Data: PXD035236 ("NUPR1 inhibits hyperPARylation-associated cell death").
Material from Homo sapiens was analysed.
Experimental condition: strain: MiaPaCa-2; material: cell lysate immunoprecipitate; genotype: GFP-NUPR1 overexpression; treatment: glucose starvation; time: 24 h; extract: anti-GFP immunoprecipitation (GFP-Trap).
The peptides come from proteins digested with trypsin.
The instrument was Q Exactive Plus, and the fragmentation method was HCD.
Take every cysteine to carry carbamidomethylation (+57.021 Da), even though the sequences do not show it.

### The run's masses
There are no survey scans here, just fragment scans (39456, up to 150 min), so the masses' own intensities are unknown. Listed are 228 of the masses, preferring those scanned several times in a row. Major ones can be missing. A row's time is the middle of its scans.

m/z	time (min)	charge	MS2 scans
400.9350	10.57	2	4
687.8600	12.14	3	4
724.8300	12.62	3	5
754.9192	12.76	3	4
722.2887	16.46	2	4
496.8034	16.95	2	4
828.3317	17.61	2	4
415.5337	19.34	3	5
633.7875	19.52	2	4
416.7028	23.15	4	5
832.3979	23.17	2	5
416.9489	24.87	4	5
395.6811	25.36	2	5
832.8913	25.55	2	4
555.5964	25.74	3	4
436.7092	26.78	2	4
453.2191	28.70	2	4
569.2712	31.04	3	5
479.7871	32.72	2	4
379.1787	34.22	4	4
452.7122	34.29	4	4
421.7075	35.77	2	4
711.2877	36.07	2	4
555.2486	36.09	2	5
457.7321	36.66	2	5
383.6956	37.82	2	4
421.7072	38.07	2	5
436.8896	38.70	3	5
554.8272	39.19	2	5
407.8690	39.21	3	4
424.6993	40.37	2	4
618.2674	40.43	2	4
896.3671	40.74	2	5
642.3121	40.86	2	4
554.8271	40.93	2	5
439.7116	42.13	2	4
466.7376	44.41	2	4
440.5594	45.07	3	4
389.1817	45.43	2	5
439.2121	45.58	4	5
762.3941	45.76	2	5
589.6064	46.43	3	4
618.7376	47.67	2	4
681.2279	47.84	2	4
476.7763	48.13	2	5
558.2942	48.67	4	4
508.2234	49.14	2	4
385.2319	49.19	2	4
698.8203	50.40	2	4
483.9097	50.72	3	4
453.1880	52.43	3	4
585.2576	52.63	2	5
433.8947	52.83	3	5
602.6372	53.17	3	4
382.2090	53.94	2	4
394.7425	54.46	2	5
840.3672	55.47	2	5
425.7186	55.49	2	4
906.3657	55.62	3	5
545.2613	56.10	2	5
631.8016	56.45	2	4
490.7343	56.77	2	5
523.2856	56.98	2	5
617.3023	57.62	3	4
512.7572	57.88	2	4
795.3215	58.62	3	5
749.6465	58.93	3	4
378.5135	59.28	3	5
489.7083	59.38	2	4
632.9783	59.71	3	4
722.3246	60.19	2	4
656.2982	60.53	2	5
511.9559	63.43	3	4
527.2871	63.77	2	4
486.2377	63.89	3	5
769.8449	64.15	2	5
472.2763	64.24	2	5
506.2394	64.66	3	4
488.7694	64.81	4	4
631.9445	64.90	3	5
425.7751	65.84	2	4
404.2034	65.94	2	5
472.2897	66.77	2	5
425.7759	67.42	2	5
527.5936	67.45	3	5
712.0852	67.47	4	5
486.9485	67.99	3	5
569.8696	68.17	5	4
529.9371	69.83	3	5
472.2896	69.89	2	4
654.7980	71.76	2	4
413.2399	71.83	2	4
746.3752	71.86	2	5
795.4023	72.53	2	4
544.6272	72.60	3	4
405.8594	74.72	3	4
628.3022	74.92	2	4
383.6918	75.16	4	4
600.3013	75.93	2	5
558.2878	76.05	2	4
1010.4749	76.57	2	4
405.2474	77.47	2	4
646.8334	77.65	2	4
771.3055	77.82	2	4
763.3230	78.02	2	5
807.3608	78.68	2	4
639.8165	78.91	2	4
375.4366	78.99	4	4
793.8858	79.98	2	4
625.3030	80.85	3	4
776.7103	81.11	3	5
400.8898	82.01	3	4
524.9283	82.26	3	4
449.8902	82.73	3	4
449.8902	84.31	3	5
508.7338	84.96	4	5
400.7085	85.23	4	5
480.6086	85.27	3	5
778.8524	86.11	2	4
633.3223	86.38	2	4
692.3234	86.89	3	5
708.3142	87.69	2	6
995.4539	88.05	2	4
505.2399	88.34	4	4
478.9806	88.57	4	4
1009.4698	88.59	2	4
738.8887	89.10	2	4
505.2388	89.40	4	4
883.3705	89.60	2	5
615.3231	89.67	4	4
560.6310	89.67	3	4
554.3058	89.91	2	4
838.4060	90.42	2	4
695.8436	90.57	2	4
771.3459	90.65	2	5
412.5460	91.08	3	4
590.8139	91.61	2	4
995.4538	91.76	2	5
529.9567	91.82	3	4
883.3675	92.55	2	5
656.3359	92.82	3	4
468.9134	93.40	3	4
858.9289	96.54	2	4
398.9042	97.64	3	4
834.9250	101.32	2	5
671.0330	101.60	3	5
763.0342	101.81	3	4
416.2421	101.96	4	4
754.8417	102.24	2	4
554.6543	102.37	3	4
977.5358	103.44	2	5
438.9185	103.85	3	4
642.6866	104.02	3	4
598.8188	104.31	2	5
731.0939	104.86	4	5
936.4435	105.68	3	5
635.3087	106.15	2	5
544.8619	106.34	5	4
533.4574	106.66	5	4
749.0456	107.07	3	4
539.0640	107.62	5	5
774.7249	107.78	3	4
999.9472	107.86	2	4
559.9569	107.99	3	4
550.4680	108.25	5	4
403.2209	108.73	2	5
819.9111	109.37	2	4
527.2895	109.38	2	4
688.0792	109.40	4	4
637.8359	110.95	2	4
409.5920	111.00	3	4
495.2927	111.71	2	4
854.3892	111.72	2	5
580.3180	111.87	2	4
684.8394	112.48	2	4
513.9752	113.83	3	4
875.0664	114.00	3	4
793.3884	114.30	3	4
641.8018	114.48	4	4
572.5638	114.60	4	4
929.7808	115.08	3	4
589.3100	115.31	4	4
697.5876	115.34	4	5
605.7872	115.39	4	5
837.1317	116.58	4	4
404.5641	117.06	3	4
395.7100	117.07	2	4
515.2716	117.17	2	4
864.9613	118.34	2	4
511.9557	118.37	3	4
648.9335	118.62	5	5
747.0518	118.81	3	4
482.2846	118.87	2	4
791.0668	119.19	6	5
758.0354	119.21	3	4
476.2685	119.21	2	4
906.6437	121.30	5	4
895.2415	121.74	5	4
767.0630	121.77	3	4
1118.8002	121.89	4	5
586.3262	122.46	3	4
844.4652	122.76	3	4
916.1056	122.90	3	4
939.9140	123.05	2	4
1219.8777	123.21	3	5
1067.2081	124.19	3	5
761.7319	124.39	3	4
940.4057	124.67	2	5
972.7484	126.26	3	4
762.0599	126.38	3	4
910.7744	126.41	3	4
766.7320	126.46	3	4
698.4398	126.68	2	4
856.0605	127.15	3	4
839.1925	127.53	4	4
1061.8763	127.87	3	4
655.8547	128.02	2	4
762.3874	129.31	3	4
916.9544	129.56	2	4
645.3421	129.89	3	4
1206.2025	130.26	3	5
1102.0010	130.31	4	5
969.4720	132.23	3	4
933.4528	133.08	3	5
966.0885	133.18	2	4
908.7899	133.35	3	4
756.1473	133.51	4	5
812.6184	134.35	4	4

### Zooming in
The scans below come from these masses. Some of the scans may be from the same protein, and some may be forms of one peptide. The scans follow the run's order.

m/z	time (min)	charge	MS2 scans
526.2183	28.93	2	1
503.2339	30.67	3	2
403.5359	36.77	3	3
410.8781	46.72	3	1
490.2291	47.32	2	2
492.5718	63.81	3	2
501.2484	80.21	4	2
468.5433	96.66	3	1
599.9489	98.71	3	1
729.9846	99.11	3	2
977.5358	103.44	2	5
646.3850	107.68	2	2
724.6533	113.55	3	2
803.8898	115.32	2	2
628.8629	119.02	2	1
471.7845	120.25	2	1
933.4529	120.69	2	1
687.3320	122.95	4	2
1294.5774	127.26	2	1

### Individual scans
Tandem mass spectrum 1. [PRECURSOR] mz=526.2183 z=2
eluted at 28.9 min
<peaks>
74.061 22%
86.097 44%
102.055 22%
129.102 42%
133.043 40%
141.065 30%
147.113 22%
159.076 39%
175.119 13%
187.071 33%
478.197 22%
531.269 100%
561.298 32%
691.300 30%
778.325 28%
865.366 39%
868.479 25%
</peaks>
Candidate: GESSCPVCR
Match confidence: confident, 99%
Other candidates: none close
Protein: Tripartite motif-containing protein 5 (TRIM5, Q9C035)
Marked peaks: 531.27 [y4] | 133.04 [imm C(cam)] | 159.08 [a2] | 865.37 [y7] | 187.07 [b2] | 691.30 [y5] | 778.33 [y6] | 102.06 [imm E] | 175.12 [y1]

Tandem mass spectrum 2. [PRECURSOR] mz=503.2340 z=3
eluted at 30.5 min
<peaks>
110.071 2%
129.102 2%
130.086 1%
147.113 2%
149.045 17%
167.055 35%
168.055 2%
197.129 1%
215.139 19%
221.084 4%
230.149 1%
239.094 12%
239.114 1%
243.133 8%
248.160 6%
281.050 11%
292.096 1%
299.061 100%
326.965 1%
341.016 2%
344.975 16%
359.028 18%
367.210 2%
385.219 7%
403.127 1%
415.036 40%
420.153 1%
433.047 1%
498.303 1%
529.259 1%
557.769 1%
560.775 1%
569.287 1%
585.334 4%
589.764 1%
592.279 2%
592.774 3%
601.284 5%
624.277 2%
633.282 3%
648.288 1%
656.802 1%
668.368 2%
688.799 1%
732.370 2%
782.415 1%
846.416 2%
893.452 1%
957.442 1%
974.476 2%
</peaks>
Candidate: LESGM(+15.99)QNM(+15.99)SIHTK
Match confidence: confident, 99%
Other candidates: none close
Protein: Keratin, type II cytoskeletal 8 (KRT8, P05787) (or a close relative)
Marked peaks: 215.14 [a2] | 243.13 [b2] | 385.22 [y3] | 248.16 [y2] | 601.28 [y11-CH4SO++] | 585.33 [y5] | 633.28 [y11++] | 367.21 [y3-H2O] | 147.11 [y1] | 846.42 [y7] | 732.37 [y6] | 129.10 [y1-H2O] | 974.48 [y8] | 110.07 [imm H] | 624.28 [y11-H2O++] | 668.37 [y6-CH4SO] | 957.44 [y8-NH3] | 130.09 [y1-NH3] | 498.30 [y4] | 688.80 [y12-H2O++] | 782.42 [y7-CH4SO] | 589.76 [y10++] | 557.77 [y10-CH4SO++] | 230.15 [y2-H2O]

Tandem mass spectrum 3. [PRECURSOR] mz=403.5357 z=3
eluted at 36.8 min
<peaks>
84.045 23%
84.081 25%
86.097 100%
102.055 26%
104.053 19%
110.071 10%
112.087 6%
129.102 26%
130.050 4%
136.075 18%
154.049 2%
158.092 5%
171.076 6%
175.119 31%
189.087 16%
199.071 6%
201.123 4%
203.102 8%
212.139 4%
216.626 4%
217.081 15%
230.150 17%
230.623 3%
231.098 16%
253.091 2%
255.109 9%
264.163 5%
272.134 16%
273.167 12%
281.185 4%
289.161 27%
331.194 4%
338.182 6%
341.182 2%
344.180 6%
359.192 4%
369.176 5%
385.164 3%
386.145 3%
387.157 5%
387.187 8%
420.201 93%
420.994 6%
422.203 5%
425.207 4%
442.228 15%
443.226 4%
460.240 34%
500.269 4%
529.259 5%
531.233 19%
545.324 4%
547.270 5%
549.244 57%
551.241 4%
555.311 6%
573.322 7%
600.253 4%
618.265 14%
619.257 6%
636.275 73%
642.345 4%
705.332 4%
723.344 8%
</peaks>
Candidate: TKTEISEMNR
Match confidence: confident, 99%
Other candidates: none close
Protein: Keratin, type II cytoskeletal 8 (KRT8, P05787) (or a close relative)
Marked peaks: 86.10 [imm L/I] | 420.20 [y3] | 636.28 [y5] | 549.24 [y4] | 460.24 [b4] | 175.12 [y1] | 289.16 [y2] | 102.06 [imm E] | 84.08 [imm K-NH3] | 84.05 [imm E-H2O] | 531.23 [y4-H2O] | 104.05 [imm M] | 230.15 [b2] | 189.09 [int SE-CO] | 231.10 [int TE] | 272.13 [y2-NH3] | 217.08 [int SE] | 442.23 [b4-H2O] | 618.27 [y5-H2O] | 203.10 [int TE-CO] | 573.32 [b5] | 555.31 [b5-H2O] | 199.07 [int SE-H2O] | 112.09 [imm R-NH3] | 344.18 [int TEI] | 158.09 [y1-NH3] | 331.19 [b3] | 359.19 [int KTE] | 201.12 [int IS] | 212.14 [b2-H2O] | 545.32 [a5] | 642.35 [b6-H2O] | 230.62 [b4++] | 341.18 [int KTE-H2O]

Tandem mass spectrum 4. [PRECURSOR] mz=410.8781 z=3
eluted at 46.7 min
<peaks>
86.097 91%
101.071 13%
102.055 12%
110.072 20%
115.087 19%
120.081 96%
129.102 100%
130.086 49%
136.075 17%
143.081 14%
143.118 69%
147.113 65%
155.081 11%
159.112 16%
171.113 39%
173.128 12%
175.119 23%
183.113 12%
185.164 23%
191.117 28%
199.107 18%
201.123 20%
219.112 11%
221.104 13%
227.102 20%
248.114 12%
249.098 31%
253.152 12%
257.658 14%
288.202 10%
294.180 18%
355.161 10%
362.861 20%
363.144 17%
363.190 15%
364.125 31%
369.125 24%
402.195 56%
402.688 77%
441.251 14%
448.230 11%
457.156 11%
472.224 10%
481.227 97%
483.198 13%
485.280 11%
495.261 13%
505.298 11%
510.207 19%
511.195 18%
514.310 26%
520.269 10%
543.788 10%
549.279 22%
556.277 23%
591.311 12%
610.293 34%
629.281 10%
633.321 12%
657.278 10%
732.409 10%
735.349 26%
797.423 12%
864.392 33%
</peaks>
Candidate: GLVPEDDTKEK
Match confidence: fairly confident, 90%
Other candidates: none close
Protein: Splicing factor 3A subunit 1 (SF3A1, Q15459)
Marked peaks: 129.10 [y1-H2O] | 481.23 [y8++] | 86.10 [imm L/I] | 143.12 [a2] | 147.11 [y1] | 130.09 [y1-NH3] | 171.11 [b2] | 864.39 [y7] | 735.35 [y6] | 253.15 [y4++] | 102.06 [imm E] | 505.30 [y4] | 457.16 [int PEDD] | 472.22 [y8-H2O++]

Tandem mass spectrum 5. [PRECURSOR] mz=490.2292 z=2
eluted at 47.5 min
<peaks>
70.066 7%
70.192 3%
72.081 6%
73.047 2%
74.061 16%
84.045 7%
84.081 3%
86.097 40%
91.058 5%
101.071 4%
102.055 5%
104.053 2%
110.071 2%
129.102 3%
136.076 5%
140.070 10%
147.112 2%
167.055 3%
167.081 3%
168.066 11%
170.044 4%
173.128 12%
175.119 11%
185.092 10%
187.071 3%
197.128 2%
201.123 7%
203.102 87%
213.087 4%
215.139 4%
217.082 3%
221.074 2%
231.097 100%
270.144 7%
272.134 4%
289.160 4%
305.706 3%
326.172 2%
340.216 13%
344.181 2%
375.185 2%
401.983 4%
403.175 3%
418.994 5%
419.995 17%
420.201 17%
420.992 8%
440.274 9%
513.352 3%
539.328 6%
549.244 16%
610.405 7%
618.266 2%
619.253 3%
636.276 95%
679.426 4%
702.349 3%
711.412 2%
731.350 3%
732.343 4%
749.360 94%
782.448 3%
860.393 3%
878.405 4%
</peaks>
Compared with scan 3, the neutral mass is about 229.14 Da lighter. The peaks in common include scan 3's y1, y2, y3, y4 and y5. Moved by the same mass: that scan's b4 to 231.10 (b2 here), b5 to 344.18 (b3 here).
Candidate: TEISEMNR
Match confidence: confident, 99%
Other candidates: none close
Protein: Keratin, type II cytoskeletal 8 (KRT8, P05787) (or a close relative)
Marked peaks: 231.10 [b2] | 636.28 [y5] | 749.36 [y6] | 203.10 [a2] | 86.10 [imm L/I] | 420.20 [y3] | 74.06 [a1] | 549.24 [y4] | 173.13 [int IS-CO] | 175.12 [y1] | 201.12 [int IS] | 84.05 [imm E-H2O] | 102.06 [imm E] | 878.41 [y7] | 289.16 [y2] | 272.13 [y2-NH3] | 213.09 [b2-H2O] | 731.35 [y6-H2O] | 217.08 [int SE] | 403.18 [y3-NH3] | 619.25 [y5-NH3] | 860.39 [y7-H2O] | 344.18 [b3] | 618.27 [y5-H2O] | 375.19 [y6++] | 104.05 [imm M] | 326.17 [b3-H2O]
Apparently also in the isolation window: TPATAPVPAR [z=2] - 270.14 [b3] | 539.33 [y5] | 711.41 [y7] | 782.45 [y8]

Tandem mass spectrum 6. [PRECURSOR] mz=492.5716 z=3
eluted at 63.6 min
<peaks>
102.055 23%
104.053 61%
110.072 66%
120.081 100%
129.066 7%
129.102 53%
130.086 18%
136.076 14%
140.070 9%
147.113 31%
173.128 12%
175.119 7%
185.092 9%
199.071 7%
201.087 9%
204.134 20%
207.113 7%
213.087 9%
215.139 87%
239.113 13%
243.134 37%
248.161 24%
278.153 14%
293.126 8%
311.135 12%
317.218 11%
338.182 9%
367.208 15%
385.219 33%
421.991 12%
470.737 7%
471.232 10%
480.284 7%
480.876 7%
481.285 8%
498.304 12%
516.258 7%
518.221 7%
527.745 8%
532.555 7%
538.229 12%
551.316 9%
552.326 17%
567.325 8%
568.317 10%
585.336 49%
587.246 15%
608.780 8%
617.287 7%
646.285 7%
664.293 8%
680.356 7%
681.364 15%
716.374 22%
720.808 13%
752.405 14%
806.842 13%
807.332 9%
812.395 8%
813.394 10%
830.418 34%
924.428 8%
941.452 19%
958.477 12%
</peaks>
Against scan 2, this peptide measures about 31.99 Da lighter. Shared peaks include scan 2's b2, y1, y2, y3, y4 and y5. Moved by the same mass, divided by the ion's charge: that scan's y11++ to 617.29.
Candidate: LESGMQNMSIHTK
Match confidence: confident, 99%
Other candidates: none close
Protein: Keratin, type II cytoskeletal 8 (KRT8, P05787) (or a close relative)
Marked peaks: 215.14 [a2] | 110.07 [imm H] | 104.05 [imm M] | 129.10 [y1-H2O] | 585.34 [y5] | 243.13 [b2] | 830.42 [y7] | 385.22 [y3] | 147.11 [y1] | 248.16 [y2] | 102.06 [imm E] | 716.37 [y6] | 941.45 [y8-NH3] | 130.09 [y1-NH3] | 367.21 [y3-H2O] | 239.11 [int HT] | 498.30 [y4] | 958.48 [y8] | 471.23 [y8-NH3++] | 813.39 [y7-NH3] | 338.18 [int SIH] | 567.33 [y5-H2O] | 608.78 [y11-NH3++] | 470.74 [y8-H2O++] | 617.29 [y11++] | 646.29 [b6]

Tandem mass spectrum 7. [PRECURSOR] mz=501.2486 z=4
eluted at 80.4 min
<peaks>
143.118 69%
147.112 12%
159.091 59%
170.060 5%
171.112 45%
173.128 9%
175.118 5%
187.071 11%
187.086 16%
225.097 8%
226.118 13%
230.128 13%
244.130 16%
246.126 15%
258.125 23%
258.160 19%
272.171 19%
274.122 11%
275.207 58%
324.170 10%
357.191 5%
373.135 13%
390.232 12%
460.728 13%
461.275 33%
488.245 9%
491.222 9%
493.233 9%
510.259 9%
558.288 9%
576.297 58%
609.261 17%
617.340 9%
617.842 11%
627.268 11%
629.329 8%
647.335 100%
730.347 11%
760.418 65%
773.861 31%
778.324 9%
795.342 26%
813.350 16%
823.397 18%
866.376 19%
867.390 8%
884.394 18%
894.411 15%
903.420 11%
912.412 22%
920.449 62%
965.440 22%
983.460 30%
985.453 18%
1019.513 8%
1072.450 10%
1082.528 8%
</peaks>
Candidate: VAWVSHDSTVCLADADKK
Match confidence: confident, 99%
Other candidates: none close
Protein: Actin-related protein 2/3 complex subunit 1B (ARPC1B, O15143)
Marked peaks: 647.34 [y6] | 143.12 [a2] | 760.42 [y7] | 920.45 [y8] | 159.09 [imm W] | 275.21 [y2] | 576.30 [y5] | 171.11 [b2] | 461.28 [y4] | 773.86 [y14++] | 983.46 [b9] | 258.13 [int AW] | 965.44 [b9-H2O] | 823.40 [y15++] | 244.13 [int DK] | 246.13 [int CL-CO] | 460.73 [y8++] | 373.14 [int ADAD] | 230.13 [int AW-CO] | 147.11 [y1] | 390.23 [y3] | 274.12 [int CL] | 730.35 [y13++] | 187.07 [int AD] | 903.42 [y8-NH3] | 324.17 [y6++] | 510.26 [y9++] | 558.29 [y5-H2O] | 1019.51 [y9] | 225.10 [int SH] | 1082.53 [b10] | 629.33 [y6-H2O] | 357.19 [b3]

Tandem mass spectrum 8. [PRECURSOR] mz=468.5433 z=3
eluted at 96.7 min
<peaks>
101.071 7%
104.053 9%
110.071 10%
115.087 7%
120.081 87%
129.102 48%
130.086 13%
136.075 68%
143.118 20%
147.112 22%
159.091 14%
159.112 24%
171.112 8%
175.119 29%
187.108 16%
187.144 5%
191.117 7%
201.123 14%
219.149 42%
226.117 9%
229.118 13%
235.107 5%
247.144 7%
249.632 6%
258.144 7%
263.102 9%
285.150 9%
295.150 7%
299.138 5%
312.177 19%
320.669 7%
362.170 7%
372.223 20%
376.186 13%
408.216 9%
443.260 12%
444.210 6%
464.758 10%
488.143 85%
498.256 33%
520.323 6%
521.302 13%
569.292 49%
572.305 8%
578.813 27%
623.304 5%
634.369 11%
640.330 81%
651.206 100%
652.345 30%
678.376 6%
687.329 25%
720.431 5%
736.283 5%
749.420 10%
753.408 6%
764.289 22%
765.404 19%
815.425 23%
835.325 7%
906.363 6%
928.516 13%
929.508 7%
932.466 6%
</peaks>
Candidate: M(+15.99)GD(-18.01)ADYLAAWHR
Match confidence: tentative, 45%
Other candidates: M(+15.99)GDAD(-18.01)YLAAWHR (tentative, 45%)
Same sequence; the site is what is uncertain.
Protein: Protein deacetylase HDAC6 (HDAC6, Q9UBN7)
Marked peaks (top candidate): 651.21 [b6] | 488.14 [b5] | 640.33 [y5] | 136.08 [imm Y] | 569.29 [y4] | 498.26 [y3] | 175.12 [y1] | 764.29 [b7] | 312.18 [y2] | 159.09 [imm W] | 110.07 [imm H] | 104.05 [imm M] | 285.15 [y4++] | 320.67 [y5++] | 295.15 [y2-NH3] | 835.33 [b8] | 753.41 [y6] | 249.63 [y3++] | 906.36 [b9] | 623.30 [y5-NH3]

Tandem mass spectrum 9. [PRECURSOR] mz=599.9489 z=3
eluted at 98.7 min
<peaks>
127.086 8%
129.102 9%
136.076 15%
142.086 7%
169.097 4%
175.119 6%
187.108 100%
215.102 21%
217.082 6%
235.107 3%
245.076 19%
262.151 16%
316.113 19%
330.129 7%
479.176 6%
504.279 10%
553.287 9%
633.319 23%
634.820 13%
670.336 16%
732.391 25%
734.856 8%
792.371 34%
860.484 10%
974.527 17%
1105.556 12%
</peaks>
Candidate: DVDEAYMNKVELESR
Match confidence: confident, 99%
Other candidates: none close
Protein: Keratin, type II cytoskeletal 8 (KRT8, P05787) (or a close relative)
Marked peaks: 187.11 [a2] | 792.37 [y13++] | 732.39 [y6] | 633.32 [y5] | 215.10 [b2] | 245.08 [int DE] | 316.11 [int DEA] | 974.53 [y8] | 670.34 [y11++] | 262.15 [y2] | 136.08 [imm Y] | 634.82 [y10++] | 860.48 [y7] | 504.28 [y4] | 553.29 [y9++] | 734.86 [y12++] | 330.13 [b3] | 479.18 [int DEAY] | 217.08 [int ES] | 175.12 [y1] | 235.11 [int AY]

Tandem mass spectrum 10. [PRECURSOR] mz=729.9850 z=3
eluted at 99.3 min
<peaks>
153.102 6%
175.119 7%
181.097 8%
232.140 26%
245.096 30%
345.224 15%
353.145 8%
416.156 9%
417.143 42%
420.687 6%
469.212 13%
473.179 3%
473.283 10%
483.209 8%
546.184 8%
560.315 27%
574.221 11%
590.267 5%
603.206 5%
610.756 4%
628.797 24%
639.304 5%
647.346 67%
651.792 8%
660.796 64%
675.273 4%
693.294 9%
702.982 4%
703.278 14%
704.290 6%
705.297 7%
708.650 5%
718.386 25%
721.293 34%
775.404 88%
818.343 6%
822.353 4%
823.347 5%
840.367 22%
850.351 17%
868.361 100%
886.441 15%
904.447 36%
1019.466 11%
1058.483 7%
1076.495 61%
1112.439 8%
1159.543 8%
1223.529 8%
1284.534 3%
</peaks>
Candidate: YDHGTFFPM(+15.99)GDEGASSQIGR
Match confidence: confident, 99%
Other candidates: none close
Protein: Protein deacetylase HDAC6 (HDAC6, Q9UBN7)
Marked peaks: 868.36 [b7] | 775.40 [y8] | 647.35 [y6] | 660.80 [y13++] | 1076.50 [y11] | 417.14 [int PM(+15.99)GD] | 904.45 [y9] | 721.29 [b6] | 245.10 [int PM(+15.99)] | 560.32 [y5] | 232.14 [y2] | 718.39 [y7] | 628.80 [y13-CH4SO++] | 840.37 [a7] | 850.35 [b7-H2O] | 886.44 [y9-H2O] | 345.22 [y3] | 703.28 [b6-H2O] | 1019.47 [y10] | 574.22 [b5] | 473.28 [y4] | 693.29 [a6] | 416.16 [b3] | 546.18 [int PM(+15.99)GDE] | 651.79 [y13-H2O++] | 1223.53 [y12] | 483.21 [b8++] | 1112.44 [b9] | 1058.48 [y11-H2O] | 175.12 [y1] | 603.21 [int PM(+15.99)GDEG] | 708.65 [p-CH4SO+++] | 473.18 [b4]

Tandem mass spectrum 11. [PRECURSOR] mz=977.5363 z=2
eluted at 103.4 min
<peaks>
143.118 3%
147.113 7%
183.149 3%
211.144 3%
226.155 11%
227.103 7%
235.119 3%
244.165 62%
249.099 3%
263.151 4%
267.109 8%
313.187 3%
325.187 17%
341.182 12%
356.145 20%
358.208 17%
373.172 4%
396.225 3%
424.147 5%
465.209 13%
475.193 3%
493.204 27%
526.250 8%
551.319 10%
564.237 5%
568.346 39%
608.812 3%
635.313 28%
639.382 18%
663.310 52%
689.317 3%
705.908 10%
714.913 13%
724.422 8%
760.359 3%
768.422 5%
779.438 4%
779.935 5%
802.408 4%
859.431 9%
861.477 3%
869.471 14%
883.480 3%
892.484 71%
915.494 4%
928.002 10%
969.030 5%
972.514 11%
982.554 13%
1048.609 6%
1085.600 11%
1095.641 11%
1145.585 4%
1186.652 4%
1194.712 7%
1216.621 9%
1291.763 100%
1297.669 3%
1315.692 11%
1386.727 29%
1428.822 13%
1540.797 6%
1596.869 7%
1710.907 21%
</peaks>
Candidate: VAPEEHPVLLTEAPLNPK
Match confidence: confident, 99%
Other candidates: none close
Protein: Actin, cytoplasmic 1 (ACTB, P60709) (or a close relative)
Marked peaks: 1291.76 [y12] | 892.48 [y16++] | 244.17 [y2] | 663.31 [b6] | 568.35 [y5] | 1386.73 [b13] | 635.31 [a6] | 493.20 [int PEEH] | 1710.91 [b16] | 356.15 [int PEE] | 639.38 [y6] | 358.21 [y3] | 325.19 [int PLN] | 869.47 [y8] | 982.55 [y9] | 1428.82 [y13] | 714.91 [y13++] | 341.18 [y3-NH3] | 1095.64 [y10] | 1085.60 [b10] | 972.51 [b9] | 1315.69 [b12] | 226.16 [y2-H2O] | 928.00 [y17++] | 705.91 [y13-H2O++] | 551.32 [y5-NH3] | 859.43 [b8] | 526.25 [b5] | 267.11 [int EH] | 227.10 [int PE] | 147.11 [y1] | 1596.87 [b15] | 1194.71 [y11] | 768.42 [y7] | 969.03 [p-NH3++] | 779.94 [y14++ isotope] | 779.44 [y14++] | 1186.65 [b11] | 760.36 [b7] | 235.12 [int HP] | 396.23 [int APLN] | 883.48 [y16-H2O++] | 1297.67 [b12-H2O] | 211.14 [int PL] | 143.12 [a2] | 183.15 [int PL-CO] | 249.10 [int EH-H2O]

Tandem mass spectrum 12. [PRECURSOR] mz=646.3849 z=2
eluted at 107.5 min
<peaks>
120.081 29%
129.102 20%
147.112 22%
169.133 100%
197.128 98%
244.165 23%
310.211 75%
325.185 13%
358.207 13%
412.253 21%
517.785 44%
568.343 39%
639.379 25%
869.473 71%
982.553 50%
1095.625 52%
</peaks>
Compared with scan 11, this peptide measures about 662.30 Da lighter. Shared peaks include scan 11's y1, y2, y3, y5, y6, y8 and y9. Moved by the same mass: that scan's b8 to 197.13 (b2 here), b9 to 310.21 (b3 here).
Candidate: PVLLTEAPLNPK
Match confidence: confident, 99%
Other candidates: none close
Protein: Actin, cytoplasmic 1 (ACTB, P60709) (or a close relative)
Marked peaks: 169.13 [a2] | 197.13 [b2] | 310.21 [b3] | 869.47 [y8] | 982.55 [y9] | 568.34 [y5] | 639.38 [y6] | 244.17 [y2] | 147.11 [y1] | 129.10 [y1-H2O] | 358.21 [y3] | 325.19 [int PLN]

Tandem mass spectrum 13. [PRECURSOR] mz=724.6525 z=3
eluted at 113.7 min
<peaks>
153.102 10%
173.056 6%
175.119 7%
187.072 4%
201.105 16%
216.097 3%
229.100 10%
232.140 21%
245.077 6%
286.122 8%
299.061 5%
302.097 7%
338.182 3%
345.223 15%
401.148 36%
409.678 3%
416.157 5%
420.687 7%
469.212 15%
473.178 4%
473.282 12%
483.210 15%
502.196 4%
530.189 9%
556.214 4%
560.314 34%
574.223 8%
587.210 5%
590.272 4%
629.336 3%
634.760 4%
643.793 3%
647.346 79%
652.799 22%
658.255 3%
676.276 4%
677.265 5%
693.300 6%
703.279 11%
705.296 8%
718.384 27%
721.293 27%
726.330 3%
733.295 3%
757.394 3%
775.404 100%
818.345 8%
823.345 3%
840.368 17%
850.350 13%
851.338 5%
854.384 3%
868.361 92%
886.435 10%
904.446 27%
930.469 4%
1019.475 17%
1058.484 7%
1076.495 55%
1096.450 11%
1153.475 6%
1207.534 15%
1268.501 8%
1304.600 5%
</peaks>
Relative to scan 10, this peptide measures about 16.00 Da lighter. The peaks in common include that scan's y4, y5, y6, y7, y8, y9, y10 and y11. Moved by the same mass, divided by the ion's charge: that scan's b9 to 1096.45, y12 to 1207.53, y13++ to 652.80.
Candidate: YDHGTFFPMGDEGASSQIGR
Match confidence: confident, 99%
Other candidates: none close
Protein: Protein deacetylase HDAC6 (HDAC6, Q9UBN7)
Marked peaks: 775.40 [y8] | 868.36 [b7] | 647.35 [y6] | 1076.50 [y11] | 401.15 [int PMGD] | 560.31 [y5] | 721.29 [b6] | 718.38 [y7] | 904.45 [y9] | 652.80 [y13++] | 232.14 [y2] | 1019.48 [y10] | 840.37 [a7] | 201.11 [int PM-CO] | 483.21 [b8++] | 345.22 [y3] | 1207.53 [y12] | 473.28 [y4] | 703.28 [b6-H2O] | 1096.45 [b9] | 229.10 [int PM] | 886.44 [y9-H2O] | 530.19 [int PMGDE] | 1268.50 [b11] | 574.22 [b5] | 286.12 [int PMG] | 175.12 [y1] | 302.10 [int GDE] | 1058.48 [y11-H2O] | 173.06 [int GD] | 245.08 [int DE] | 693.30 [a6] | 1153.48 [b10] | 416.16 [b3] | 587.21 [int PMGDEG] | 556.21 [b5-H2O] | 187.07 [int EG] | 634.76 [b11++] | 473.18 [b4] | 726.33 [y14++] | 216.10 [int SQ] | 643.79 [y13-H2O++] | 629.34 [y6-H2O] | 757.39 [y8-H2O]

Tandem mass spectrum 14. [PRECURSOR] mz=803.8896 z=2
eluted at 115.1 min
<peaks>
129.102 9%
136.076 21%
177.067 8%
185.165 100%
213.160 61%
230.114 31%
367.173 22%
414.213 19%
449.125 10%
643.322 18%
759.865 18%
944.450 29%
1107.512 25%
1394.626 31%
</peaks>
Candidate: VLADTYDSVYLHPN
Match confidence: fairly confident, 90%
Other candidates: none close
Protein: Protein deacetylase HDAC6 (HDAC6, Q9UBN7)
Marked peaks: 185.17 [a2] | 213.16 [b2] | 230.11 [y2] | 1394.63 [y12] | 944.45 [y8] | 1107.51 [y9] | 367.17 [y3] | 136.08 [imm Y] | 414.21 [int YLH] | 643.32 [y5]

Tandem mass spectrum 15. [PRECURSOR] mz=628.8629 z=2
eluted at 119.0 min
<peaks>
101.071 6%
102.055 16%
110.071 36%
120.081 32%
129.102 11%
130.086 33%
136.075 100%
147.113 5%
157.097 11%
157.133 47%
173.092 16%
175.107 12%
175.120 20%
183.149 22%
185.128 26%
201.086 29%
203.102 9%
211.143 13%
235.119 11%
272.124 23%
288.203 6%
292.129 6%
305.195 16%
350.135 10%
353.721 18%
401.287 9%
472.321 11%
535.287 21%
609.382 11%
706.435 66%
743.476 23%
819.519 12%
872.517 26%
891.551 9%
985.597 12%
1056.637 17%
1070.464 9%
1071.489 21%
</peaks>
Candidate: AEALETLQIIR
Match confidence: confident, 99%
Other candidates: none close
Protein: DNA repair protein RAD51 homolog 3 (RAD51C, O43502)
Marked peaks: 201.09 [b2] | 872.52 [y7] | 272.12 [b3] | 743.48 [y6] | 175.12 [y1] | 1056.64 [y9] | 173.09 [a2] | 102.06 [imm E] | 985.60 [y8] | 401.29 [y3] | 288.20 [y2] | 101.07 [imm Q]

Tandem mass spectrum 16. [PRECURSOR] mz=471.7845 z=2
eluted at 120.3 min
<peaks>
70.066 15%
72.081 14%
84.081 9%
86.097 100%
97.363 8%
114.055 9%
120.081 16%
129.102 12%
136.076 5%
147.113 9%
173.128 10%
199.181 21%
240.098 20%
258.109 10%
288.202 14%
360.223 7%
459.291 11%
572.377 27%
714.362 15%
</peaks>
Candidate: (+42.01)-ASGILVNVK
Match confidence: confident, 99%
Other candidates: none close
Protein: Tripartite motif-containing protein 5 (TRIM5, Q9C035)
Marked peaks: 86.10 [imm L/I] | 572.38 [y5] | 240.10 [b3-H2O] | 72.08 [imm V] | 129.10 [y1-H2O] | 459.29 [y4] | 258.11 [b3] | 147.11 [y1] | 114.06 [b1] | 84.08 [imm K-NH3] | 360.22 [y3]

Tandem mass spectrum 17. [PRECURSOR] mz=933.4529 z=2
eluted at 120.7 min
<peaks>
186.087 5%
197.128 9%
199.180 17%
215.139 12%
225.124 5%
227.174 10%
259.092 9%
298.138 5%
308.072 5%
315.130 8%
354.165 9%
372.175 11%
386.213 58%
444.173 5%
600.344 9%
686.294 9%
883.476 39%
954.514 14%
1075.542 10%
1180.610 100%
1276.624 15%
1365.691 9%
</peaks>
Candidate: EIEEGQPEAPWTLPGGR
Match confidence: fairly confident, 90%
Other candidates: none close
Protein: Protein scribble homolog (SCRIB, Q14160)
Marked peaks: 1180.61 [y11] | 386.21 [y4] | 883.48 [y8] | 954.51 [y9] | 215.14 [a2] | 372.18 [b3] | 354.17 [b3-H2O] | 259.09 [int EE] | 686.29 [b6] | 1365.69 [y13] | 600.34 [y6] | 315.13 [int EGQ] | 186.09 [int GQ] | 444.17 [int EEGQ] | 298.14 [int PEA] | 225.12 [b2-H2O]

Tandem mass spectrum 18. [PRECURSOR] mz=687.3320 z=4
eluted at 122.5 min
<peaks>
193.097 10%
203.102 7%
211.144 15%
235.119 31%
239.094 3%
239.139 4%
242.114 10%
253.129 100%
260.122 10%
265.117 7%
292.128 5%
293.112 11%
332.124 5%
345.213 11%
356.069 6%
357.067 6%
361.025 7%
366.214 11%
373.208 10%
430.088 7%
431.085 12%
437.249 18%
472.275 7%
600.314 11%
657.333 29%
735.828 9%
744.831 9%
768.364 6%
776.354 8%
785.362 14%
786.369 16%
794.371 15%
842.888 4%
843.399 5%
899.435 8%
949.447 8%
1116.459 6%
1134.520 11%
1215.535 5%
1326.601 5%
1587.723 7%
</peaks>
Candidate: TTGIVM(+15.99)DSGDGVTHTVPIYEGYALPH
Match confidence: confident, 98%
Other candidates: none close
Protein: Actin, cytoplasmic 1 (ACTB, P60709) (or a close relative)
Marked peaks: 253.13 [y2] | 235.12 [y2-H2O] | 657.33 [y6] | 437.25 [y4] | 786.37 [y7] | 794.37 [b16++] | 211.14 [int PI] | 785.36 [b16-H2O++] | 345.21 [a4] | 293.11 [int YE] | 366.21 [y3] | 600.31 [y5] | 373.21 [b4] | 242.11 [b3-H2O] | 260.12 [b3] | 744.83 [b15++] | 735.83 [b15-H2O++] | 949.45 [y8] | 899.44 [b18++] | 1587.72 [b16] | 265.12 [int YE-CO] | 203.10 [b2] | 472.28 [b5] | 768.36 [y7-H2O] | 292.13 [int GYA] | 842.89 [b17++]

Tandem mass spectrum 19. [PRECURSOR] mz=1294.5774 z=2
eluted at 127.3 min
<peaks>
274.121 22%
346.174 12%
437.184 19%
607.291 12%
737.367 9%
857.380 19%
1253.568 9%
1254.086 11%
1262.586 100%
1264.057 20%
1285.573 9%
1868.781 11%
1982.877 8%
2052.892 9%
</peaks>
Candidate: LCYVALDFEQEM(+15.99)ATAASSSSLEK plus a sodium ion in place of a proton (+21.982 Da), site not determined
Match confidence: tentative, 40%
Other candidates: none close
Protein: Actin, cytoplasmic 1 (ACTB, P60709) (or a close relative), if the peptide is right
Marked peaks: 274.12 [b2] | 857.38 [b7] | 437.18 [b3] | 607.29 [b5] | 1868.78 [y17] | 2052.89 [y19] | 737.37 [y7] | 1285.57 [p-H2O++]

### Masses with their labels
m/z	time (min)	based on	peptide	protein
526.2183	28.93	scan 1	GESSCPVCR	TRIM5
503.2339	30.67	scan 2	LESGM(+15.99)QNM(+15.99)SIHTK	KRT8 (or a close relative)
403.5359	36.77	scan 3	TKTEISEMNR	KRT8 (or a close relative)
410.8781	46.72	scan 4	GLVPEDDTKEK	SF3A1
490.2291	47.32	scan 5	TEISEMNR	KRT8 (or a close relative)
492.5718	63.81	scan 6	LESGMQNMSIHTK	KRT8 (or a close relative)
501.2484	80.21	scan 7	VAWVSHDSTVCLADADKK	ARPC1B
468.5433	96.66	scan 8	M(+15.99)GD(-18.01)ADYLAAWHR (site uncertain)	HDAC6
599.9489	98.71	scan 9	DVDEAYMNKVELESR	KRT8 (or a close relative)
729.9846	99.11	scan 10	YDHGTFFPM(+15.99)GDEGASSQIGR	HDAC6
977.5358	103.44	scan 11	VAPEEHPVLLTEAPLNPK	ACTB (or a close relative)
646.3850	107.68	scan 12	PVLLTEAPLNPK	ACTB (or a close relative)
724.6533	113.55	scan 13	YDHGTFFPMGDEGASSQIGR	HDAC6
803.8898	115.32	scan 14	VLADTYDSVYLHPN	HDAC6
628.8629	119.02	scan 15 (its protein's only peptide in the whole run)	AEALETLQIIR	RAD51C (rests on one peptide)
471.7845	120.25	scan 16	(+42.01)-ASGILVNVK	TRIM5
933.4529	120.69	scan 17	EIEEGQPEAPWTLPGGR	SCRIB
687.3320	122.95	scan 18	TTGIVM(+15.99)DSGDGVTHTVPIYEGYALPH	ACTB (or a close relative)
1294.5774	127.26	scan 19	LCYVALDFEQEM(+15.99)ATAASSSSLEK with a sodium ion in place of a proton (+21.982 Da) (unlocalised) (only a guess)	ACTB (or a close relative), if the peptide is right

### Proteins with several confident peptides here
- Scans 1 and 16: 2 peptides of Tripartite motif-containing protein 5 (TRIM5, Q9C035). These scans cover residues 2-10 and 51-59 of its 493 residues.
- Scans 2, 3, 5, 6 and 9: 4 peptides of Keratin, type II cytoskeletal 8 (KRT8, P05787). These scans cover residues 199-213, 303-312 and 402-414 of its 483 residues.
- Scans 8, 10, 13 and 14: 3 peptides of Protein deacetylase HDAC6 (HDAC6, Q9UBN7). These scans cover residues 166-179, 674-693 and 710-721 of its 1215 residues.
- Scans 11, 12 and 18: 3 peptides of Actin, cytoplasmic 1 (ACTB, P60709). These scans cover residues 96-113 and 148-173 of its 375 residues. Each could also come from a close relative. Scan 19 may belong here too.